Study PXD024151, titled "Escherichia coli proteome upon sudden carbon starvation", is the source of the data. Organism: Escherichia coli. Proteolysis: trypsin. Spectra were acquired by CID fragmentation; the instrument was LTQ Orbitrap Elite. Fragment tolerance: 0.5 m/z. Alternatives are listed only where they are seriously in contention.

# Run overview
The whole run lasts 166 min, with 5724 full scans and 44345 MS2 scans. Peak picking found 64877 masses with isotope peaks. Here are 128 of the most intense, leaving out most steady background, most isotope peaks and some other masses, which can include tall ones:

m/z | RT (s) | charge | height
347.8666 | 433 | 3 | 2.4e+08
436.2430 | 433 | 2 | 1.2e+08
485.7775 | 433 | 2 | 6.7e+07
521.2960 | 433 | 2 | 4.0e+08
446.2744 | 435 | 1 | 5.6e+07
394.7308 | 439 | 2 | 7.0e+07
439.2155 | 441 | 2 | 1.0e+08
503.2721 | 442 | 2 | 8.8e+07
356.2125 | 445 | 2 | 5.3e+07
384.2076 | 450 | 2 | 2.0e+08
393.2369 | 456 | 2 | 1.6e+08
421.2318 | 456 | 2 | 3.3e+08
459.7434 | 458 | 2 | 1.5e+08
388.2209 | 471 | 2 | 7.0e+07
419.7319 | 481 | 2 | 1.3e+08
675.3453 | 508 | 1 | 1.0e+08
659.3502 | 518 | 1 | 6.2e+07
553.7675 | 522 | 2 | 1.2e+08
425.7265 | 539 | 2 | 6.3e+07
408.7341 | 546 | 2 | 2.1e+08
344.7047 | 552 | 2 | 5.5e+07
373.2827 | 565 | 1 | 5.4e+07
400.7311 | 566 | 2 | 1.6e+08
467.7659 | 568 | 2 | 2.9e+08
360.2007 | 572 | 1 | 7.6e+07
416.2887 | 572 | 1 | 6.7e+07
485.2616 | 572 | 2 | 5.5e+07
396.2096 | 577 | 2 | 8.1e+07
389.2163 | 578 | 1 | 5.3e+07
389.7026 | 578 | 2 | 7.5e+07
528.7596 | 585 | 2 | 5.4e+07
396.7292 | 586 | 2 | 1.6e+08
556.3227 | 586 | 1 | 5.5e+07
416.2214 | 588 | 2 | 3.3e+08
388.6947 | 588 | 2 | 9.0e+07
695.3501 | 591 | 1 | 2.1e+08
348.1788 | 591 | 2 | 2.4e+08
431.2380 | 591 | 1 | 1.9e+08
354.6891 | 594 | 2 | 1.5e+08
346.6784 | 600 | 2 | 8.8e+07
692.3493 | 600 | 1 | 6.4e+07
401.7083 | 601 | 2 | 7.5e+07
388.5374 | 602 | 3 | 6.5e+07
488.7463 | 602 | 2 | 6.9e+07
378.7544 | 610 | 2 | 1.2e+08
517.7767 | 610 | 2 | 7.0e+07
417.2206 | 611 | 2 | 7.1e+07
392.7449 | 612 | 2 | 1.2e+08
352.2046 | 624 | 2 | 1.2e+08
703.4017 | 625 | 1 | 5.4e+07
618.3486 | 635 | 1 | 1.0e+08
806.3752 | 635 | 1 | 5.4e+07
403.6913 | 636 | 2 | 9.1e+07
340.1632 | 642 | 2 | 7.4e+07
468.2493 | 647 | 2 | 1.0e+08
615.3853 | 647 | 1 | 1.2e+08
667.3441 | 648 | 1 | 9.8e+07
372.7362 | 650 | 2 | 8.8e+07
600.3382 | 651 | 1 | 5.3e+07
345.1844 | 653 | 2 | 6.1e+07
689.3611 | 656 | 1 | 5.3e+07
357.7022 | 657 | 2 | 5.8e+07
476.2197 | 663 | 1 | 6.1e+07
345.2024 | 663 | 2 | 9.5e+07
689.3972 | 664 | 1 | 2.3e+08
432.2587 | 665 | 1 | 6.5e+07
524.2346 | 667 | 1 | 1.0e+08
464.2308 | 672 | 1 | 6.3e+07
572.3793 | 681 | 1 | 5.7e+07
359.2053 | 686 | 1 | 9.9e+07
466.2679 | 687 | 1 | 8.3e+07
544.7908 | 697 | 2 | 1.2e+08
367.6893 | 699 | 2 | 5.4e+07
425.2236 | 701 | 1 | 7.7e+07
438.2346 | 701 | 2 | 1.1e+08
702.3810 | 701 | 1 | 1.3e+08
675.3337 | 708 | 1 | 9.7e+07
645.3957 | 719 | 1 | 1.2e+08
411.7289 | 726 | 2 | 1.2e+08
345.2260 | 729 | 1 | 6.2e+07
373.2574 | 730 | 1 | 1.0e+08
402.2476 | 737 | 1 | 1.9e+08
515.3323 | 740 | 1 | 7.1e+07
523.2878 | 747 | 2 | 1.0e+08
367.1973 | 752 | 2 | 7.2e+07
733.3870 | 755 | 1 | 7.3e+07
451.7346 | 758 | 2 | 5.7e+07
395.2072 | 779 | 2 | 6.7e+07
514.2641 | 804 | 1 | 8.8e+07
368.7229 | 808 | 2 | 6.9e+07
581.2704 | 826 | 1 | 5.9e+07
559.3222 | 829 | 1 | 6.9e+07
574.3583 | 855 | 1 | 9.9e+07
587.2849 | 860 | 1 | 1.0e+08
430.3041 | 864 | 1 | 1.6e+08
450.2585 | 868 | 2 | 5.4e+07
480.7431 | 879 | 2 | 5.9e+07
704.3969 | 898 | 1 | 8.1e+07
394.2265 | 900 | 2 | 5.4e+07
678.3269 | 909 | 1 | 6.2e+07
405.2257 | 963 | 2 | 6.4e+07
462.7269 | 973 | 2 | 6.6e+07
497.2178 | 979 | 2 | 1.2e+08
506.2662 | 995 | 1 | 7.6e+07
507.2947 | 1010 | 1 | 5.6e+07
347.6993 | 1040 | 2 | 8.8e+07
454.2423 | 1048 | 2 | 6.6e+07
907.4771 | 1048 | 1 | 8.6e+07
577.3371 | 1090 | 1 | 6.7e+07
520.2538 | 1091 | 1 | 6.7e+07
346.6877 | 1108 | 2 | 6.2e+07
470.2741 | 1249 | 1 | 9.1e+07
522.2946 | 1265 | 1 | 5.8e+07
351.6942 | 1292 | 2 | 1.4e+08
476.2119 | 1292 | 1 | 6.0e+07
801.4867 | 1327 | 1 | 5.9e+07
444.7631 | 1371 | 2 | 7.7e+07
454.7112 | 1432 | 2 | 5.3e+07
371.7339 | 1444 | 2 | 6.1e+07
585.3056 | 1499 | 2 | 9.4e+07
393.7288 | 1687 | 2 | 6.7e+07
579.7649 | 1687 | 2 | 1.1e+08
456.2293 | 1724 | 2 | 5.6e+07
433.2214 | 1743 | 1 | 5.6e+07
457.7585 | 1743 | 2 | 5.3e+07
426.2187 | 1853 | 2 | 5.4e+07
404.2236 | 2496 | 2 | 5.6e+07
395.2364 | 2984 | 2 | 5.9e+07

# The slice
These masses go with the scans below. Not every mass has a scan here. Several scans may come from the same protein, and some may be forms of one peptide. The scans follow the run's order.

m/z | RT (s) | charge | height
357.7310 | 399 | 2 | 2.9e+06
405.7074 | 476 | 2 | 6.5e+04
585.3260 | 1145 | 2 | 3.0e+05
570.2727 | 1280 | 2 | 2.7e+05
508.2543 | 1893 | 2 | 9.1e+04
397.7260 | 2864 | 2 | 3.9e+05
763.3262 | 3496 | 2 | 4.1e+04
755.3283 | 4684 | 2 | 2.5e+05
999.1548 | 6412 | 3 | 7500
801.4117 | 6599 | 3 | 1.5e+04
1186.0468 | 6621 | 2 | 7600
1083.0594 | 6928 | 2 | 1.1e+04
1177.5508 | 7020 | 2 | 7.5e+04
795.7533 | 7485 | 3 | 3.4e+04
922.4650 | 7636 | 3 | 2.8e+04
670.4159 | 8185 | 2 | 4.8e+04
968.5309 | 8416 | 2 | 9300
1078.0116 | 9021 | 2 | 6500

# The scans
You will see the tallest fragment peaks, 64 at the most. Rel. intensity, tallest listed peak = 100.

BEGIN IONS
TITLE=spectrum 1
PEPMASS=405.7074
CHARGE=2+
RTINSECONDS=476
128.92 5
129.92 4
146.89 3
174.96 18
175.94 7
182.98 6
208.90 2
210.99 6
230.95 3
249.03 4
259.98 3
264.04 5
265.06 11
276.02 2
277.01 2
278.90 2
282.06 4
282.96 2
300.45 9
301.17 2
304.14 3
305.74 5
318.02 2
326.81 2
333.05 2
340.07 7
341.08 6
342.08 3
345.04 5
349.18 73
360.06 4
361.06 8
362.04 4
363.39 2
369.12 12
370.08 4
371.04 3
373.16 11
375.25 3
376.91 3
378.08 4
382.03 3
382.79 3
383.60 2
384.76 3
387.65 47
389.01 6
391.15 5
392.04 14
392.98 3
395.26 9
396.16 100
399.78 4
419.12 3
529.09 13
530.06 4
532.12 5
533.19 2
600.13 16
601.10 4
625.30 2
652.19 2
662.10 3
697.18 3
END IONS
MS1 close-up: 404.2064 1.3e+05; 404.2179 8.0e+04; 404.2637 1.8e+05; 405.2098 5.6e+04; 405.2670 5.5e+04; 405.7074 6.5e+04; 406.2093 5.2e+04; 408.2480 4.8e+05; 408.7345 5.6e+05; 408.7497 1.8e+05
Marked peaks: y1 (174.96) | a2 (182.98) | b2 (210.99) | b3-H2O (264.04) | y4++ or b3-NH3 (265.06) | b3 (282.06) | y5++ (300.45) | y2-NH3 (318.02) | y6++ (349.18) | y3 (392.04) | y3 isotope (392.98) | b4 (419.12) | y4 (529.09) | y4 isotope (530.06) | y5 (600.13) | y5 isotope (601.10) | y6 (697.18)
Shortlist:
1. LPAHGC(+57.02)R (99%)

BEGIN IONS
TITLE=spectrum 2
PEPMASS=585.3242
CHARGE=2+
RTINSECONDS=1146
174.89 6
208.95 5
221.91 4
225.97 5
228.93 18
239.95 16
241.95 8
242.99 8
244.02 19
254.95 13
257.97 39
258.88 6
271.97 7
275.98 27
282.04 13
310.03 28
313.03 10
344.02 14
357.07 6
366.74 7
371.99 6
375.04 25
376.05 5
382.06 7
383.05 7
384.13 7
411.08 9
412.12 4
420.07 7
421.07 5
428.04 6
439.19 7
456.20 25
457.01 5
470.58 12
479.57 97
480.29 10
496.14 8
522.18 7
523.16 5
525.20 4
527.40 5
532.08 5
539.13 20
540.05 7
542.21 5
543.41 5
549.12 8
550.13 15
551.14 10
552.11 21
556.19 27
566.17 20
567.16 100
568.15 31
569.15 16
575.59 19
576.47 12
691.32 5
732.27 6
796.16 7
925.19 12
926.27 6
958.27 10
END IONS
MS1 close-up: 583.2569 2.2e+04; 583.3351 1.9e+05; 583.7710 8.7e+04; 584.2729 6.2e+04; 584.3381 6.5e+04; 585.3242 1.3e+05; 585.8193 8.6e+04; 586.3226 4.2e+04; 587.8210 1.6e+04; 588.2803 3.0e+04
Marked peaks: no assignments
Shortlist: not identified

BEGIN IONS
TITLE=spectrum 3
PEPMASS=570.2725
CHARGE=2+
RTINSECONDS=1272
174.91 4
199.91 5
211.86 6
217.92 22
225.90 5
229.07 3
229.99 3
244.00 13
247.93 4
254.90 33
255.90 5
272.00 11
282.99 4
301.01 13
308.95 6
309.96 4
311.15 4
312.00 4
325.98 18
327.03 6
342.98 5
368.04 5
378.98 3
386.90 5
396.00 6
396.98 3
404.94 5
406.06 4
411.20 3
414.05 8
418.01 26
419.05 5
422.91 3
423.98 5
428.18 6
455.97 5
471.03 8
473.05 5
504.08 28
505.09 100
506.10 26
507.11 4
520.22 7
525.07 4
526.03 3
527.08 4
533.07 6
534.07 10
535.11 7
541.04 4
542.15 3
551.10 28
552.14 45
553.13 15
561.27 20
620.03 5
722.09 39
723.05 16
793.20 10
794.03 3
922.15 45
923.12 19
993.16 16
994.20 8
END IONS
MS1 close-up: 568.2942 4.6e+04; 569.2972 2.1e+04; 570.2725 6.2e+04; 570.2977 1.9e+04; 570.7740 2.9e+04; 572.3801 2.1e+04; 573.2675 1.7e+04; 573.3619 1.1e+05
Marked peaks: y2-H2O (199.91) | y2 (217.92) | b2-H2O (225.90) | b2 (244.00) | y4 (418.01) | y4 isotope (419.05) | y5 (533.07) | p-H2O++ (561.27) | y6 (620.03) | b6 (722.09) | b6 isotope (723.05) | b7 (793.20) | b7 isotope (794.03) | b8 (922.15) | b8 isotope (923.12) | b9 (993.16) | b9 isotope (994.20)
Shortlist:
1. RSFESDAEAK (99%)

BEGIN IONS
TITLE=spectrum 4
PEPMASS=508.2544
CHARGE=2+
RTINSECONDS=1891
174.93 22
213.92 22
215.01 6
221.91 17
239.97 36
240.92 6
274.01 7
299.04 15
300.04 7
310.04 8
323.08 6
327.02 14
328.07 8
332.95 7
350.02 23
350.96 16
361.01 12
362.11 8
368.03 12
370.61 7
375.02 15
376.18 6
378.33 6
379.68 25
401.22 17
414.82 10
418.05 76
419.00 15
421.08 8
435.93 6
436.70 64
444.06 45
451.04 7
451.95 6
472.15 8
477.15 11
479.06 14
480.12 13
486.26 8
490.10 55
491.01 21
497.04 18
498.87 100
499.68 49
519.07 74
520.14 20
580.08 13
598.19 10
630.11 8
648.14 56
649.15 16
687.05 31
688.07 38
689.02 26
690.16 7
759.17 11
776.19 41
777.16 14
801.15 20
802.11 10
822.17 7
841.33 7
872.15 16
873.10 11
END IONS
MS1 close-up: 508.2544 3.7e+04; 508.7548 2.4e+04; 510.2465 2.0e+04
Marked peaks: y1 (174.93) | b2-H2O (221.91) | b2 (239.97) | b3-H2O (350.02) | y2 (361.01) | b3 (368.03) | y3 (418.05) | y3 isotope (419.00) | b4-H2O (479.06) | b4 (497.04) | p-H2O++ (498.87) | y4 (519.07) | y4 isotope (520.14) | b5-H2O (580.08) | b5 (598.19) | y5-H2O (630.11) | y5 (648.14) | y5 isotope (649.15) | y6-NH3 (759.17) | y6 (776.19) | y6 isotope (777.16) | b7 (841.33)
Shortlist:
1. (-17.03)-QKQETGWR (99%)

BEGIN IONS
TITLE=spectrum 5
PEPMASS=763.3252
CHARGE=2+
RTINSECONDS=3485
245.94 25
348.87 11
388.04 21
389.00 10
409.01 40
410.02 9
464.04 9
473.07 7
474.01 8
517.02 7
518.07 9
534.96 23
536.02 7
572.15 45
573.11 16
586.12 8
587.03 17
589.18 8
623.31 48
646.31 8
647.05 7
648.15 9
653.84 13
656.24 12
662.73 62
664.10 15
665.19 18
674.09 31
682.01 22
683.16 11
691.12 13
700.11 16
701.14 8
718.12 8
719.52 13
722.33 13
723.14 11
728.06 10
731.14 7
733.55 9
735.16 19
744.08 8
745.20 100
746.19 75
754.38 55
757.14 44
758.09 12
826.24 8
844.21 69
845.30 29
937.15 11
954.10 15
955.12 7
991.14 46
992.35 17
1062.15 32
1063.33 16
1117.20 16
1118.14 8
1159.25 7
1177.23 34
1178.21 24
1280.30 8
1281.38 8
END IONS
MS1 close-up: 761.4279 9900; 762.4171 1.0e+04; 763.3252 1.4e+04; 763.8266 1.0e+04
Marked peaks: y2 (245.94) | b3 (348.87) | y3 (409.01) | y3 isotope (410.02) | b4 (464.04) | b5-H2O (517.02) | b5-NH3 (518.07) | b5 (534.96) | b5 isotope (536.02) | y4 (572.15) | y4 isotope (573.11) | y10++ (589.18) | y11++ (662.73) | b6-H2O (664.10) | b6 (682.01) | b6 isotope (683.16) | y5 (700.11) | y5 isotope (701.14) | y12++ (719.52) | p-H2O++ (754.38) | y6 (757.14) | y6 isotope (758.09) | y7 (844.21) | y7 isotope (845.30) | b9-NH3 (937.15) | b9 (954.10) | b9 isotope (955.12) | y8 (991.14) | y9 (1062.15) | y9 isotope (1063.33) | b10 (1117.20) | b10 isotope (1118.14) | y10-H2O (1159.25) | y10 (1177.23) | y10 isotope (1178.21) | b11 (1280.30) | b11 isotope (1281.38)
Shortlist:
1. SNFDAM(+15.99)SGQYYAR (99%)

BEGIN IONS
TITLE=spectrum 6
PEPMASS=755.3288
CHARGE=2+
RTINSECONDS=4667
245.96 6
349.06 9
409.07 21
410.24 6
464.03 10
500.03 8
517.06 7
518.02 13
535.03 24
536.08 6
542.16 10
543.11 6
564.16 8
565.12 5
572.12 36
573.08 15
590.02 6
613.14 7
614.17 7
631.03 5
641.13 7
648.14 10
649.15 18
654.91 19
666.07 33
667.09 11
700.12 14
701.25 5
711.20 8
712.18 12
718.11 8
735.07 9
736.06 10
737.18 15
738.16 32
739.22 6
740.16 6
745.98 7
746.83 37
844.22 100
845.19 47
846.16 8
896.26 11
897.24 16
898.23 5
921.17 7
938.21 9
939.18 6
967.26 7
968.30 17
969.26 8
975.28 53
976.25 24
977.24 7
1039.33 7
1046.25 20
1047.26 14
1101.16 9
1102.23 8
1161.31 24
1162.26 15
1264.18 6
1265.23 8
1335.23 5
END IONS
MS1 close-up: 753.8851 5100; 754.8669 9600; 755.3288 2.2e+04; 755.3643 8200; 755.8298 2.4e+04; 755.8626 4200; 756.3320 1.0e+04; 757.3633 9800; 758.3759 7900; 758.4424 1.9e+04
Compared with scan 5, the neutral mass is about 15.99 Da lighter. Recurring here: that scan's b3, b4, b5, y2, y3, y4, y5 and y7. Shifted by that mass: scan 5's b6 to 666.07, b9 to 938.21, b10 to 1101.16, b11 to 1264.18, y8 to 975.28.
Marked peaks: y2 (245.96) | b3 (349.06) | y3 (409.07) | y3 isotope (410.24) | b4 (464.03) | b5-H2O (517.06) | b5-NH3 (518.02) | b5 (535.03) | b5 isotope (536.08) | y4 (572.12) | y4 isotope (573.08) | b6-H2O (648.14) | b6-NH3 (649.15) | y11++ (654.91) | b6 (666.07) | b6 isotope (667.09) | y5 (700.12) | y5 isotope (701.25) | y12++ (712.18) | b7-H2O (735.07) | b7-NH3 (736.06) | y7 (844.22) | y7 isotope (845.19) | b9-NH3 (921.17) | b9 (938.21) | b9 isotope (939.18) | y8 (975.28) | y8 isotope (976.25) | y9 (1046.25) | y9 isotope (1047.26) | b10 (1101.16) | b10 isotope (1102.23) | y10 (1161.31) | y10 isotope (1162.26) | b11 (1264.18) | b12 (1335.23)
Shortlist:
1. SNFDAMSGQYYAR (99%)

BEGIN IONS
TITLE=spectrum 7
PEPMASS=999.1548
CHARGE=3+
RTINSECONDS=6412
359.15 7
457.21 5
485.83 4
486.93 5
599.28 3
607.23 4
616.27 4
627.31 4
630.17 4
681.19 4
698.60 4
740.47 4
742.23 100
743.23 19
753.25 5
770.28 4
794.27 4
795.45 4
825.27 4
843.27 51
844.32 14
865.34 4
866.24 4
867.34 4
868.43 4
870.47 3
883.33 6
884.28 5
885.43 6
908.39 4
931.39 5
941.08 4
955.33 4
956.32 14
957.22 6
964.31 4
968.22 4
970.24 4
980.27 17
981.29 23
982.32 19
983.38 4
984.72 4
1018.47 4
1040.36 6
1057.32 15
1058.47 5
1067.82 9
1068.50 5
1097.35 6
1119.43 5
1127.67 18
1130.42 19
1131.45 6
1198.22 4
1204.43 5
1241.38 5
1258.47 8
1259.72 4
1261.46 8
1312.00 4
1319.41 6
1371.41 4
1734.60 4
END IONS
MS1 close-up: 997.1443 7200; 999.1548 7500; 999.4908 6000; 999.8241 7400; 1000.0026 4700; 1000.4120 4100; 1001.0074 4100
Marked peaks: y3 (359.15) | b7-NH3 (681.19) | y7 (742.23) | y7 isotope (743.23) | b8-H2O (794.27) | y8-H2O (825.27) | y8 (843.27) | y8 isotope (844.32) | b9-H2O (865.34) | b9-NH3 (866.24) | b9 (883.33) | y9 (956.32) | y9 isotope (957.22) | b10-H2O (964.31) | y10-NH3 (1040.36) | y10 or y20++ (1057.32) | b21-H2O++ (1067.82) | b11 (1097.35) | b22++ (1127.67) | y11 (1204.43) | b13 (1241.38) | y12 (1261.46) | b17 (1734.60)
Shortlist:
1. ALTAVQNNAVDSGQDYSGFTLTPSAQSPR (90%)

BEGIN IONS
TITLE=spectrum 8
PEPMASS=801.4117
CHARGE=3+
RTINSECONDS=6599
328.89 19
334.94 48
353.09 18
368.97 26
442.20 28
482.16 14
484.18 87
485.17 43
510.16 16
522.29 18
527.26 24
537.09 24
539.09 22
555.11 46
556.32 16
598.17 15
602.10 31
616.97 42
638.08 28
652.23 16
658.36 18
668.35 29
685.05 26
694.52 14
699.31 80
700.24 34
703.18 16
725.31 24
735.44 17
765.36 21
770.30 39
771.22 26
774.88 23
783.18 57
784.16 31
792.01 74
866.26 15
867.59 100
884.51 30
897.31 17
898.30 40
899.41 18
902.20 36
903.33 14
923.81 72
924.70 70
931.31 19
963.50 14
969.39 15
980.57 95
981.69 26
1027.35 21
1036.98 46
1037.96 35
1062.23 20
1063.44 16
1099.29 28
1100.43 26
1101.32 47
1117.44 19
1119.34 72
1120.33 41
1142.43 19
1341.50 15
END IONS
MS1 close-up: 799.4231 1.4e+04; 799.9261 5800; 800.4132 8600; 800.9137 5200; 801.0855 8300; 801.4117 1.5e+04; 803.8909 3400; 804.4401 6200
Marked peaks: b4 (328.89) | b5 (442.20) | y13+++ (484.18) | y4 (522.29) | b6-H2O (537.09) | b6 or b12++ (555.11) | b7 (668.35) | y13++ (725.31) | b8-H2O (765.36) | y14++ or b16-H2O++ (774.88) | b8 (783.18) | b8 isotope (784.16) | y16++ (867.59) | y21++ (1101.32)
Shortlist:
1. AEGALLIN(+0.98)AVGVDDVKQADEM(+15.99)VK (65%)
2. AEGALLINAVGVDDVKQADEM(+15.99)VK via the M+1 peak (20%)
The 1 Da shift has two readings: isotope or deamidation.

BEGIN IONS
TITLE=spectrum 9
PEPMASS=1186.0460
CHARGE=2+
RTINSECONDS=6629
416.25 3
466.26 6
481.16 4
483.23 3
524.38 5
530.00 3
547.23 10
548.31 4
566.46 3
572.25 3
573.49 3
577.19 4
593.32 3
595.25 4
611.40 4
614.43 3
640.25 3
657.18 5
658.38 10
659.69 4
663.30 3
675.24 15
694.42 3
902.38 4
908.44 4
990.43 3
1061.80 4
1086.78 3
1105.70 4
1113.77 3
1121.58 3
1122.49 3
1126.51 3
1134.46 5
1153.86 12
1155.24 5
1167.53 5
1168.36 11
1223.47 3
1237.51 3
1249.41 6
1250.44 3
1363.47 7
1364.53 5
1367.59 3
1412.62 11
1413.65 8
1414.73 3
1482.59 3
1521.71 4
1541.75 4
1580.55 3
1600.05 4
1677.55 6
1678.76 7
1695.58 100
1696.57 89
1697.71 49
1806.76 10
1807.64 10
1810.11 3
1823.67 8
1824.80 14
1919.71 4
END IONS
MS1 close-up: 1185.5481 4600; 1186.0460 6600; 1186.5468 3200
Marked peaks: b4-H2O (416.25) | b5-NH3 (530.00) | b5 (547.23) | b5 isotope (548.31) | y5 (572.25) | b6-H2O (657.18) | b6-NH3 (658.38) | b6 (675.24) | y8 (902.38) | b10 (1121.58) | b10 isotope (1122.49) | y10 (1134.46) | y11 (1249.41) | y11 isotope (1250.44) | b12 (1367.59) | y12 (1412.62) | y12 isotope (1413.65) | y13 (1541.75) | y14-H2O (1580.55) | y15-H2O (1677.55) | y15-NH3 (1678.76) | y15 (1695.58) | y15 isotope (1696.57) | y16-NH3 (1806.76) | y16-NH3 isotope (1807.64) | y16 (1823.67) | y17-NH3 (1919.71)
Shortlist:
1. M(+15.99)TANLQPGEYDMTC(+57.02)GLLTNPK via the M+1 peak (98%)

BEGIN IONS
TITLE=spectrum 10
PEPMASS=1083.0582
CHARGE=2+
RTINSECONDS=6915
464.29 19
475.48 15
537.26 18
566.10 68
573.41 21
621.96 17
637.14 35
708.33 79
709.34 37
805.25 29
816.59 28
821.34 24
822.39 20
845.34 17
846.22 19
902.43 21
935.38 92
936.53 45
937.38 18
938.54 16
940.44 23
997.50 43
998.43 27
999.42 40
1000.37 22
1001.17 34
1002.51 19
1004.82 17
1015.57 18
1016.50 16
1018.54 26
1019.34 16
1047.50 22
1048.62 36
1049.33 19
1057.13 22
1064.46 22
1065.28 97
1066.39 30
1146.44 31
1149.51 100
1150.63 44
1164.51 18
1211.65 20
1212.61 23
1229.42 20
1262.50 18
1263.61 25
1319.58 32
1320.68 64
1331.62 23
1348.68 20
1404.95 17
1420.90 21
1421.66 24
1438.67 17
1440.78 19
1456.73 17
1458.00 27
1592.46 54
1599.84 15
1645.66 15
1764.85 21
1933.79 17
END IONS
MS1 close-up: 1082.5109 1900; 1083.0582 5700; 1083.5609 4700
Marked peaks: y5 (566.10) | b6 (573.41) | y6 (637.14) | y7 (708.33) | y7 isotope (709.34) | y8 (821.34) | b9 (845.34) | b10 (902.43) | b11-H2O (997.50) | b11 (1015.57) | y10 (1049.33) | b13-H2O (1211.65) | b13-NH3 (1212.61) | b13 (1229.42) | y12 (1263.61) | y13 (1320.68) | y14 (1421.66) | b15-NH3 (1440.78) | y16 (1592.46) | b17 (1599.84) | y18 (1764.85) | b20 (1933.79)
Shortlist:
1. SEALTAGNTGLTLN(+0.98)IAANYGGR (55%)
2. SEALTAGNTGLTLNIAANYGGR via the M+1 peak (35%)
The 1 Da shift has two readings: isotope or deamidation.

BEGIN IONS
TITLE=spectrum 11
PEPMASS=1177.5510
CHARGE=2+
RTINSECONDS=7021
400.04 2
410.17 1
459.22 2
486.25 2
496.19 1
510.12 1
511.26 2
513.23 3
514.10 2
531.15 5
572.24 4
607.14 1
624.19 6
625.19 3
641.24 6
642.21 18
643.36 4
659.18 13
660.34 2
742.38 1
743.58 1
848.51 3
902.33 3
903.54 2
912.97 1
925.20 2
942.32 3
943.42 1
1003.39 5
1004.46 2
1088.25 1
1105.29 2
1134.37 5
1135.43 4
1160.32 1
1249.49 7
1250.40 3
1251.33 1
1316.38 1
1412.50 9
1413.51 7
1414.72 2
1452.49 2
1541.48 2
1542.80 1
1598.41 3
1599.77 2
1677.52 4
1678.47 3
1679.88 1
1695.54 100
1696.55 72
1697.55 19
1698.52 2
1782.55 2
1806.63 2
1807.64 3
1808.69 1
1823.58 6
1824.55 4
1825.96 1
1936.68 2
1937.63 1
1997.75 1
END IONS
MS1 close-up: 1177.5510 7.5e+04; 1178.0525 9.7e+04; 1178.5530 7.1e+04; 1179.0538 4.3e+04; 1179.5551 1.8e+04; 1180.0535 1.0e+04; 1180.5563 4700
Marked peaks: b4-H2O (400.04) | b5-H2O (513.23) | b5 (531.15) | y5 (572.24) | b6-H2O (641.24) | b6-NH3 (642.21) | b6-NH3 isotope (643.36) | b6 (659.18) | b6 isotope (660.34) | y15++ (848.51) | y8 (902.33) | b9 (942.32) | b9 isotope (943.42) | y9 (1003.39) | y9 isotope (1004.46) | b10 (1105.29) | y10 (1134.37) | y10 isotope (1135.43) | y11 (1249.49) | y11 isotope (1250.40) | y12 (1412.50) | y12 isotope (1413.51) | b13 (1452.49) | y13 (1541.48) | y15-H2O (1677.52) | y15-H2O isotope (1678.47) | y15 (1695.54) | y15 isotope (1696.55) | y16-NH3 (1806.63) | y16 (1823.58) | y16 isotope (1824.55)
Shortlist:
1. MTANLQPGEYDMTC(+57.02)GLLTNPK (99%)

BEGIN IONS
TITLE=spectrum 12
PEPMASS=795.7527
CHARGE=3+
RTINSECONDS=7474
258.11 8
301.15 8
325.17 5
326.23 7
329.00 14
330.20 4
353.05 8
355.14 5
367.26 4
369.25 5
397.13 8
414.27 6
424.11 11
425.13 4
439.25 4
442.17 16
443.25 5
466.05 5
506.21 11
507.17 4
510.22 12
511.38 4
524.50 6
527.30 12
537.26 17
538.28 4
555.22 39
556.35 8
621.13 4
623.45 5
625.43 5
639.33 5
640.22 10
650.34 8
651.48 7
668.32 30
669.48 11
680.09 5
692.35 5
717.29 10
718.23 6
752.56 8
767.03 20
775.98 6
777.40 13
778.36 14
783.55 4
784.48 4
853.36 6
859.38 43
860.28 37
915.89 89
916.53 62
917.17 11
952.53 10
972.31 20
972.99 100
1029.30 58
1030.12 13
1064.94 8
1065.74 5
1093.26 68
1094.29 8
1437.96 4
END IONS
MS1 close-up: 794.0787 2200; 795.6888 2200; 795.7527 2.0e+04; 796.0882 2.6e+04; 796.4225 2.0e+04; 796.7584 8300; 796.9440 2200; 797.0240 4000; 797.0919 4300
Marked peaks: b3 (258.11) | b4 (329.00) | b5-H2O (424.11) | b5 (442.17) | b5 isotope (443.25) | y4 (506.21) | y4 isotope (507.17) | a6 (527.30) | b6-H2O (537.26) | b6-H2O isotope (538.28) | b6 (555.22) | b6 isotope (556.35) | y5 (621.13) | y11++ (639.33) | b7-H2O (650.34) | b7 (668.32) | b7 isotope (669.48) | y6 (692.35) | y13++ (717.29) | y14++ (767.03) | b16++ (783.55) | b9 (853.36) | y16++ (859.38) | y17++ (915.89) | b10 (952.53) | y18++ (972.99) | y19++ (1029.30) | y20++ (1064.94) | y21++ (1093.26)
Shortlist:
1. AEGALLINAVGVDDVKQADEMVK (99%)

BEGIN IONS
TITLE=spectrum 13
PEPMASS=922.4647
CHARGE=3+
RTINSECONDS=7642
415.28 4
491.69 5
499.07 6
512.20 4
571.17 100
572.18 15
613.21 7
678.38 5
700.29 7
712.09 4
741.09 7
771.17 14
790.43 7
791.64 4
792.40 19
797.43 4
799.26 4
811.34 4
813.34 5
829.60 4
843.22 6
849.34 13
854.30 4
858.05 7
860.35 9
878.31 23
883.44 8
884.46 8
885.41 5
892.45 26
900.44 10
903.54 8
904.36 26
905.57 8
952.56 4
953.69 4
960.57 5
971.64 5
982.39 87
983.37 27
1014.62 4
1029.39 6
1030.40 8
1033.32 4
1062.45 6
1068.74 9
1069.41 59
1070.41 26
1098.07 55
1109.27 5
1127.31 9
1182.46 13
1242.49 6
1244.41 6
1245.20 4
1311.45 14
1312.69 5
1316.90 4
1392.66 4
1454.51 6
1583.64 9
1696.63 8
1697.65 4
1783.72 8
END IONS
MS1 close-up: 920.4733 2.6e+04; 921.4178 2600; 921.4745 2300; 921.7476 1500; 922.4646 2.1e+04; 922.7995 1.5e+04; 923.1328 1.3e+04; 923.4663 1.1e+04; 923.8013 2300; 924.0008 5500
Marked peaks: y8++ (491.69) | b14++ (792.40) | y7-H2O or b15++ (849.34) | b16-H2O++ or y15-NH3++ (883.44) | b16++ (892.45) | y8 (982.39) | y9 (1069.41) | y9 isotope (1070.41) | y10 (1182.46) | y11 (1311.45) | b13 (1454.51) | b14 (1583.64) | b15 (1696.63) | b15 isotope (1697.65) | b16 (1783.72)
Shortlist:
1. QSLSKVLLNDKNNELSDGTNFWDK (90%)

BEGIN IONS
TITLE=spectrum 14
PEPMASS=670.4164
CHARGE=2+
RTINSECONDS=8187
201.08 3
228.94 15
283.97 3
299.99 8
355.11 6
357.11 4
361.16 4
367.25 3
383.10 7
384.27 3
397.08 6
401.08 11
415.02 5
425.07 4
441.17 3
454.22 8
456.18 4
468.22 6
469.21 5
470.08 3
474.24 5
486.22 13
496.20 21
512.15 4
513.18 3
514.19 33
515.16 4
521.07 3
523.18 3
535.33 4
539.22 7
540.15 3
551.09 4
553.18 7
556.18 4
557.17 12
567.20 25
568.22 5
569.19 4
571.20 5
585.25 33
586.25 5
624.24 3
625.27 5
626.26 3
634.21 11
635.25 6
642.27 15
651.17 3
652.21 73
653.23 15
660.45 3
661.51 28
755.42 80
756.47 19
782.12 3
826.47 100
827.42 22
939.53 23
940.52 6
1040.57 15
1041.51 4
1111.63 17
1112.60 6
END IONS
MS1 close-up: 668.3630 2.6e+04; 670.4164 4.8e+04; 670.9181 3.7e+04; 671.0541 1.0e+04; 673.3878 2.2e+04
Marked peaks: a2 (201.08) | b2 (228.94) | b3 (299.99) | y3 (361.16) | b4-H2O (383.10) | b4 (401.08) | y4-H2O (456.18) | y4 (474.24) | a5 (486.22) | b5-H2O (496.20) | b5 (514.19) | b5 isotope (515.16) | b6-H2O (567.20) | b6-H2O isotope (568.22) | b6 (585.25) | b6 isotope (586.25) | p-H2O++ (661.51) | y7 (755.42) | y7 isotope (756.47) | y8 (826.47) | y8 isotope (827.42) | y9 (939.53) | y9 isotope (940.52) | y10 (1040.57) | y10 isotope (1041.51) | y11 (1111.63) | y11 isotope (1112.60)
Shortlist:
1. VEATLAPLALLTK (99%)

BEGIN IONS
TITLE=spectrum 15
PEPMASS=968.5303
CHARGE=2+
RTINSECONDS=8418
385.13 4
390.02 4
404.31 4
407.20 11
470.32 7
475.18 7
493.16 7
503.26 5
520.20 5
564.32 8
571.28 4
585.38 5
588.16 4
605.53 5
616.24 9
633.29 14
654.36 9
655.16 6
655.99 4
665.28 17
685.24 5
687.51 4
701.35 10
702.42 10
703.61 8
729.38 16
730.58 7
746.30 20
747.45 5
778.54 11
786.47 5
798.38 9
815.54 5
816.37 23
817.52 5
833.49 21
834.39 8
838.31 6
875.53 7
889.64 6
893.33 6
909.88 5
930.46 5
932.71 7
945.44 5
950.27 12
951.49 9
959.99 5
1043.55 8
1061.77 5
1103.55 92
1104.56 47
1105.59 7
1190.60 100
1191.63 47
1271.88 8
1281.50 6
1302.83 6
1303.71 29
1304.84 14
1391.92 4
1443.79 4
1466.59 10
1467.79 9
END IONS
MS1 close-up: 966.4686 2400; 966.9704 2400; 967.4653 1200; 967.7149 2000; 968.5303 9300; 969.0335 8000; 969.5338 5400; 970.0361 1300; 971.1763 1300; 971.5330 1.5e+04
Marked peaks: y3-H2O (404.31) | b4 (470.32) | y4-H2O (475.18) | y4 (493.16) | y5 (564.32) | b5-NH3 (616.24) | b5 (633.29) | y6 (665.28) | b6-NH3 (729.38) | b6-NH3 isotope (730.58) | b6 (746.30) | b6 isotope (747.45) | y7 (778.54) | y14++ (798.38) | b7-H2O (815.54) | b7-NH3 (816.37) | b7-NH3 isotope (817.52) | b7 (833.49) | b7 isotope (834.39) | y8-H2O (875.53) | y8 (893.33) | b8 (930.46) | b9 (1043.55) | y10 (1103.55) | y10 isotope (1104.56) | y11 (1190.60) | y11 isotope (1191.63) | b11 (1271.88) | y12 (1303.71) | y12 isotope (1304.84) | b13 (1443.79) | y13 (1466.59)
Shortlist:
1. LLNEYLSPLDITAAQFK (99%)

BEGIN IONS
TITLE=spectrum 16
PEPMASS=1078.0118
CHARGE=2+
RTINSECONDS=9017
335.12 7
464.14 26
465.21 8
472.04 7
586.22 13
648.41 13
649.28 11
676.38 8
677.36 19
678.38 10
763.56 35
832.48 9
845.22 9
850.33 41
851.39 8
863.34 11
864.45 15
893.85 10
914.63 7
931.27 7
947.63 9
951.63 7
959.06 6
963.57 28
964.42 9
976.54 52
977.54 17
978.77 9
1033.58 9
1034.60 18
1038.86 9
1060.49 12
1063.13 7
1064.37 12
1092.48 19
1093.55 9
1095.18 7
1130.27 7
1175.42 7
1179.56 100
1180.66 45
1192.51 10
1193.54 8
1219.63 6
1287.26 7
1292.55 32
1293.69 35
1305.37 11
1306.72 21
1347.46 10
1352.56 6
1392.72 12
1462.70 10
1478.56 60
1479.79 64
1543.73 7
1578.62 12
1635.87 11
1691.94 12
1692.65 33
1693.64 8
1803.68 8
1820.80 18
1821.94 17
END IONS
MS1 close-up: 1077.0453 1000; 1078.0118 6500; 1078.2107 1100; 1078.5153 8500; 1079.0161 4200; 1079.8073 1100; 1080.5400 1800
Marked peaks: y3 (335.12) | y4 (464.14) | y4 isotope (465.21) | y6 (648.41) | b6 (677.36) | b6 isotope (678.38) | y7 (763.56) | y8-H2O (832.48) | b7-H2O (845.22) | y8 (850.33) | y8 isotope (851.39) | b7 (863.34) | y9 (963.57) | y9 isotope (964.42) | b8 (976.54) | b8 isotope (977.54) | y10 (1092.48) | y10 isotope (1093.55) | b10-NH3 (1175.42) | y11 (1179.56) | y11 isotope (1180.66) | b10 (1192.51) | b10 isotope (1193.54) | y12 (1292.55) | b11 (1305.37) | b12 (1392.72) | y13 (1478.56) | b14 (1578.62) | b15 (1691.94) | b16 (1820.80) | b16 isotope (1821.94)
Shortlist:
1. DFEEGVWLSELSDAIETSK (99%)

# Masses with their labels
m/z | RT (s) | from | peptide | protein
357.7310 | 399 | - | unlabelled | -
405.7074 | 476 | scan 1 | LPAHGC(+57.02)R | uppS
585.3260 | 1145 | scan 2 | unlabelled | -
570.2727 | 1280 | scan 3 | RSFESDAEAK | yhbS
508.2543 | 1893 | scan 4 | (-17.03)-QKQETGWR | yhjG
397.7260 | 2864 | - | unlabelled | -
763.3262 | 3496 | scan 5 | SNFDAM(+15.99)SGQYYAR | glaH
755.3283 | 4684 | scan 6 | SNFDAMSGQYYAR | glaH
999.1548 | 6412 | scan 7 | ALTAVQNNAVDSGQDYSGFTLTPSAQSPR | glaH
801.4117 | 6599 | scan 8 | AEGALLIN(+0.98)AVGVDDVKQADEM(+15.99)VK (uncertain) | glaH
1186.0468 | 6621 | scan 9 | M(+15.99)TANLQPGEYDMTC(+57.02)GLLTNPK via the M+1 peak | efeO
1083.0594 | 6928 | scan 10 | SEALTAGNTGLTLN(+0.98)IAANYGGR (uncertain) | uppS
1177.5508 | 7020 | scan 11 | MTANLQPGEYDMTC(+57.02)GLLTNPK | efeO
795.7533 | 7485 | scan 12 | AEGALLINAVGVDDVKQADEMVK | glaH
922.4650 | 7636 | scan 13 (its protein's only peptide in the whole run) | QSLSKVLLNDKNNELSDGTNFWDK | elaD (rests on one peptide)
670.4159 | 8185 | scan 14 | VEATLAPLALLTK | yhjG
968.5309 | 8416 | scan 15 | LLNEYLSPLDITAAQFK | marR
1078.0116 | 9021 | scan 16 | DFEEGVWLSELSDAIETSK | glaH

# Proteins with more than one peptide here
- Scans 1 and 10: 2 peptides of Ditrans,polycis-undecaprenyl-diphosphate synthase ((2E,6E)-farnesyl-diphosphate specific) (uppS, P60474). These scans cover residues 13-19 and 127-148 of its 253 residues.
- Scans 4 and 14: 2 peptides of AsmA family protein YhjG (yhjG, P37645). These scans cover residues 63-70 and 102-114 of its 686 residues.
- Scans 5, 6, 7, 8, 12 and 16: 4 peptides of Glutarate 2-hydroxylase (glaH, P76621). These scans cover residues 3-31, 91-113, 125-137 and 252-270 of its 325 residues.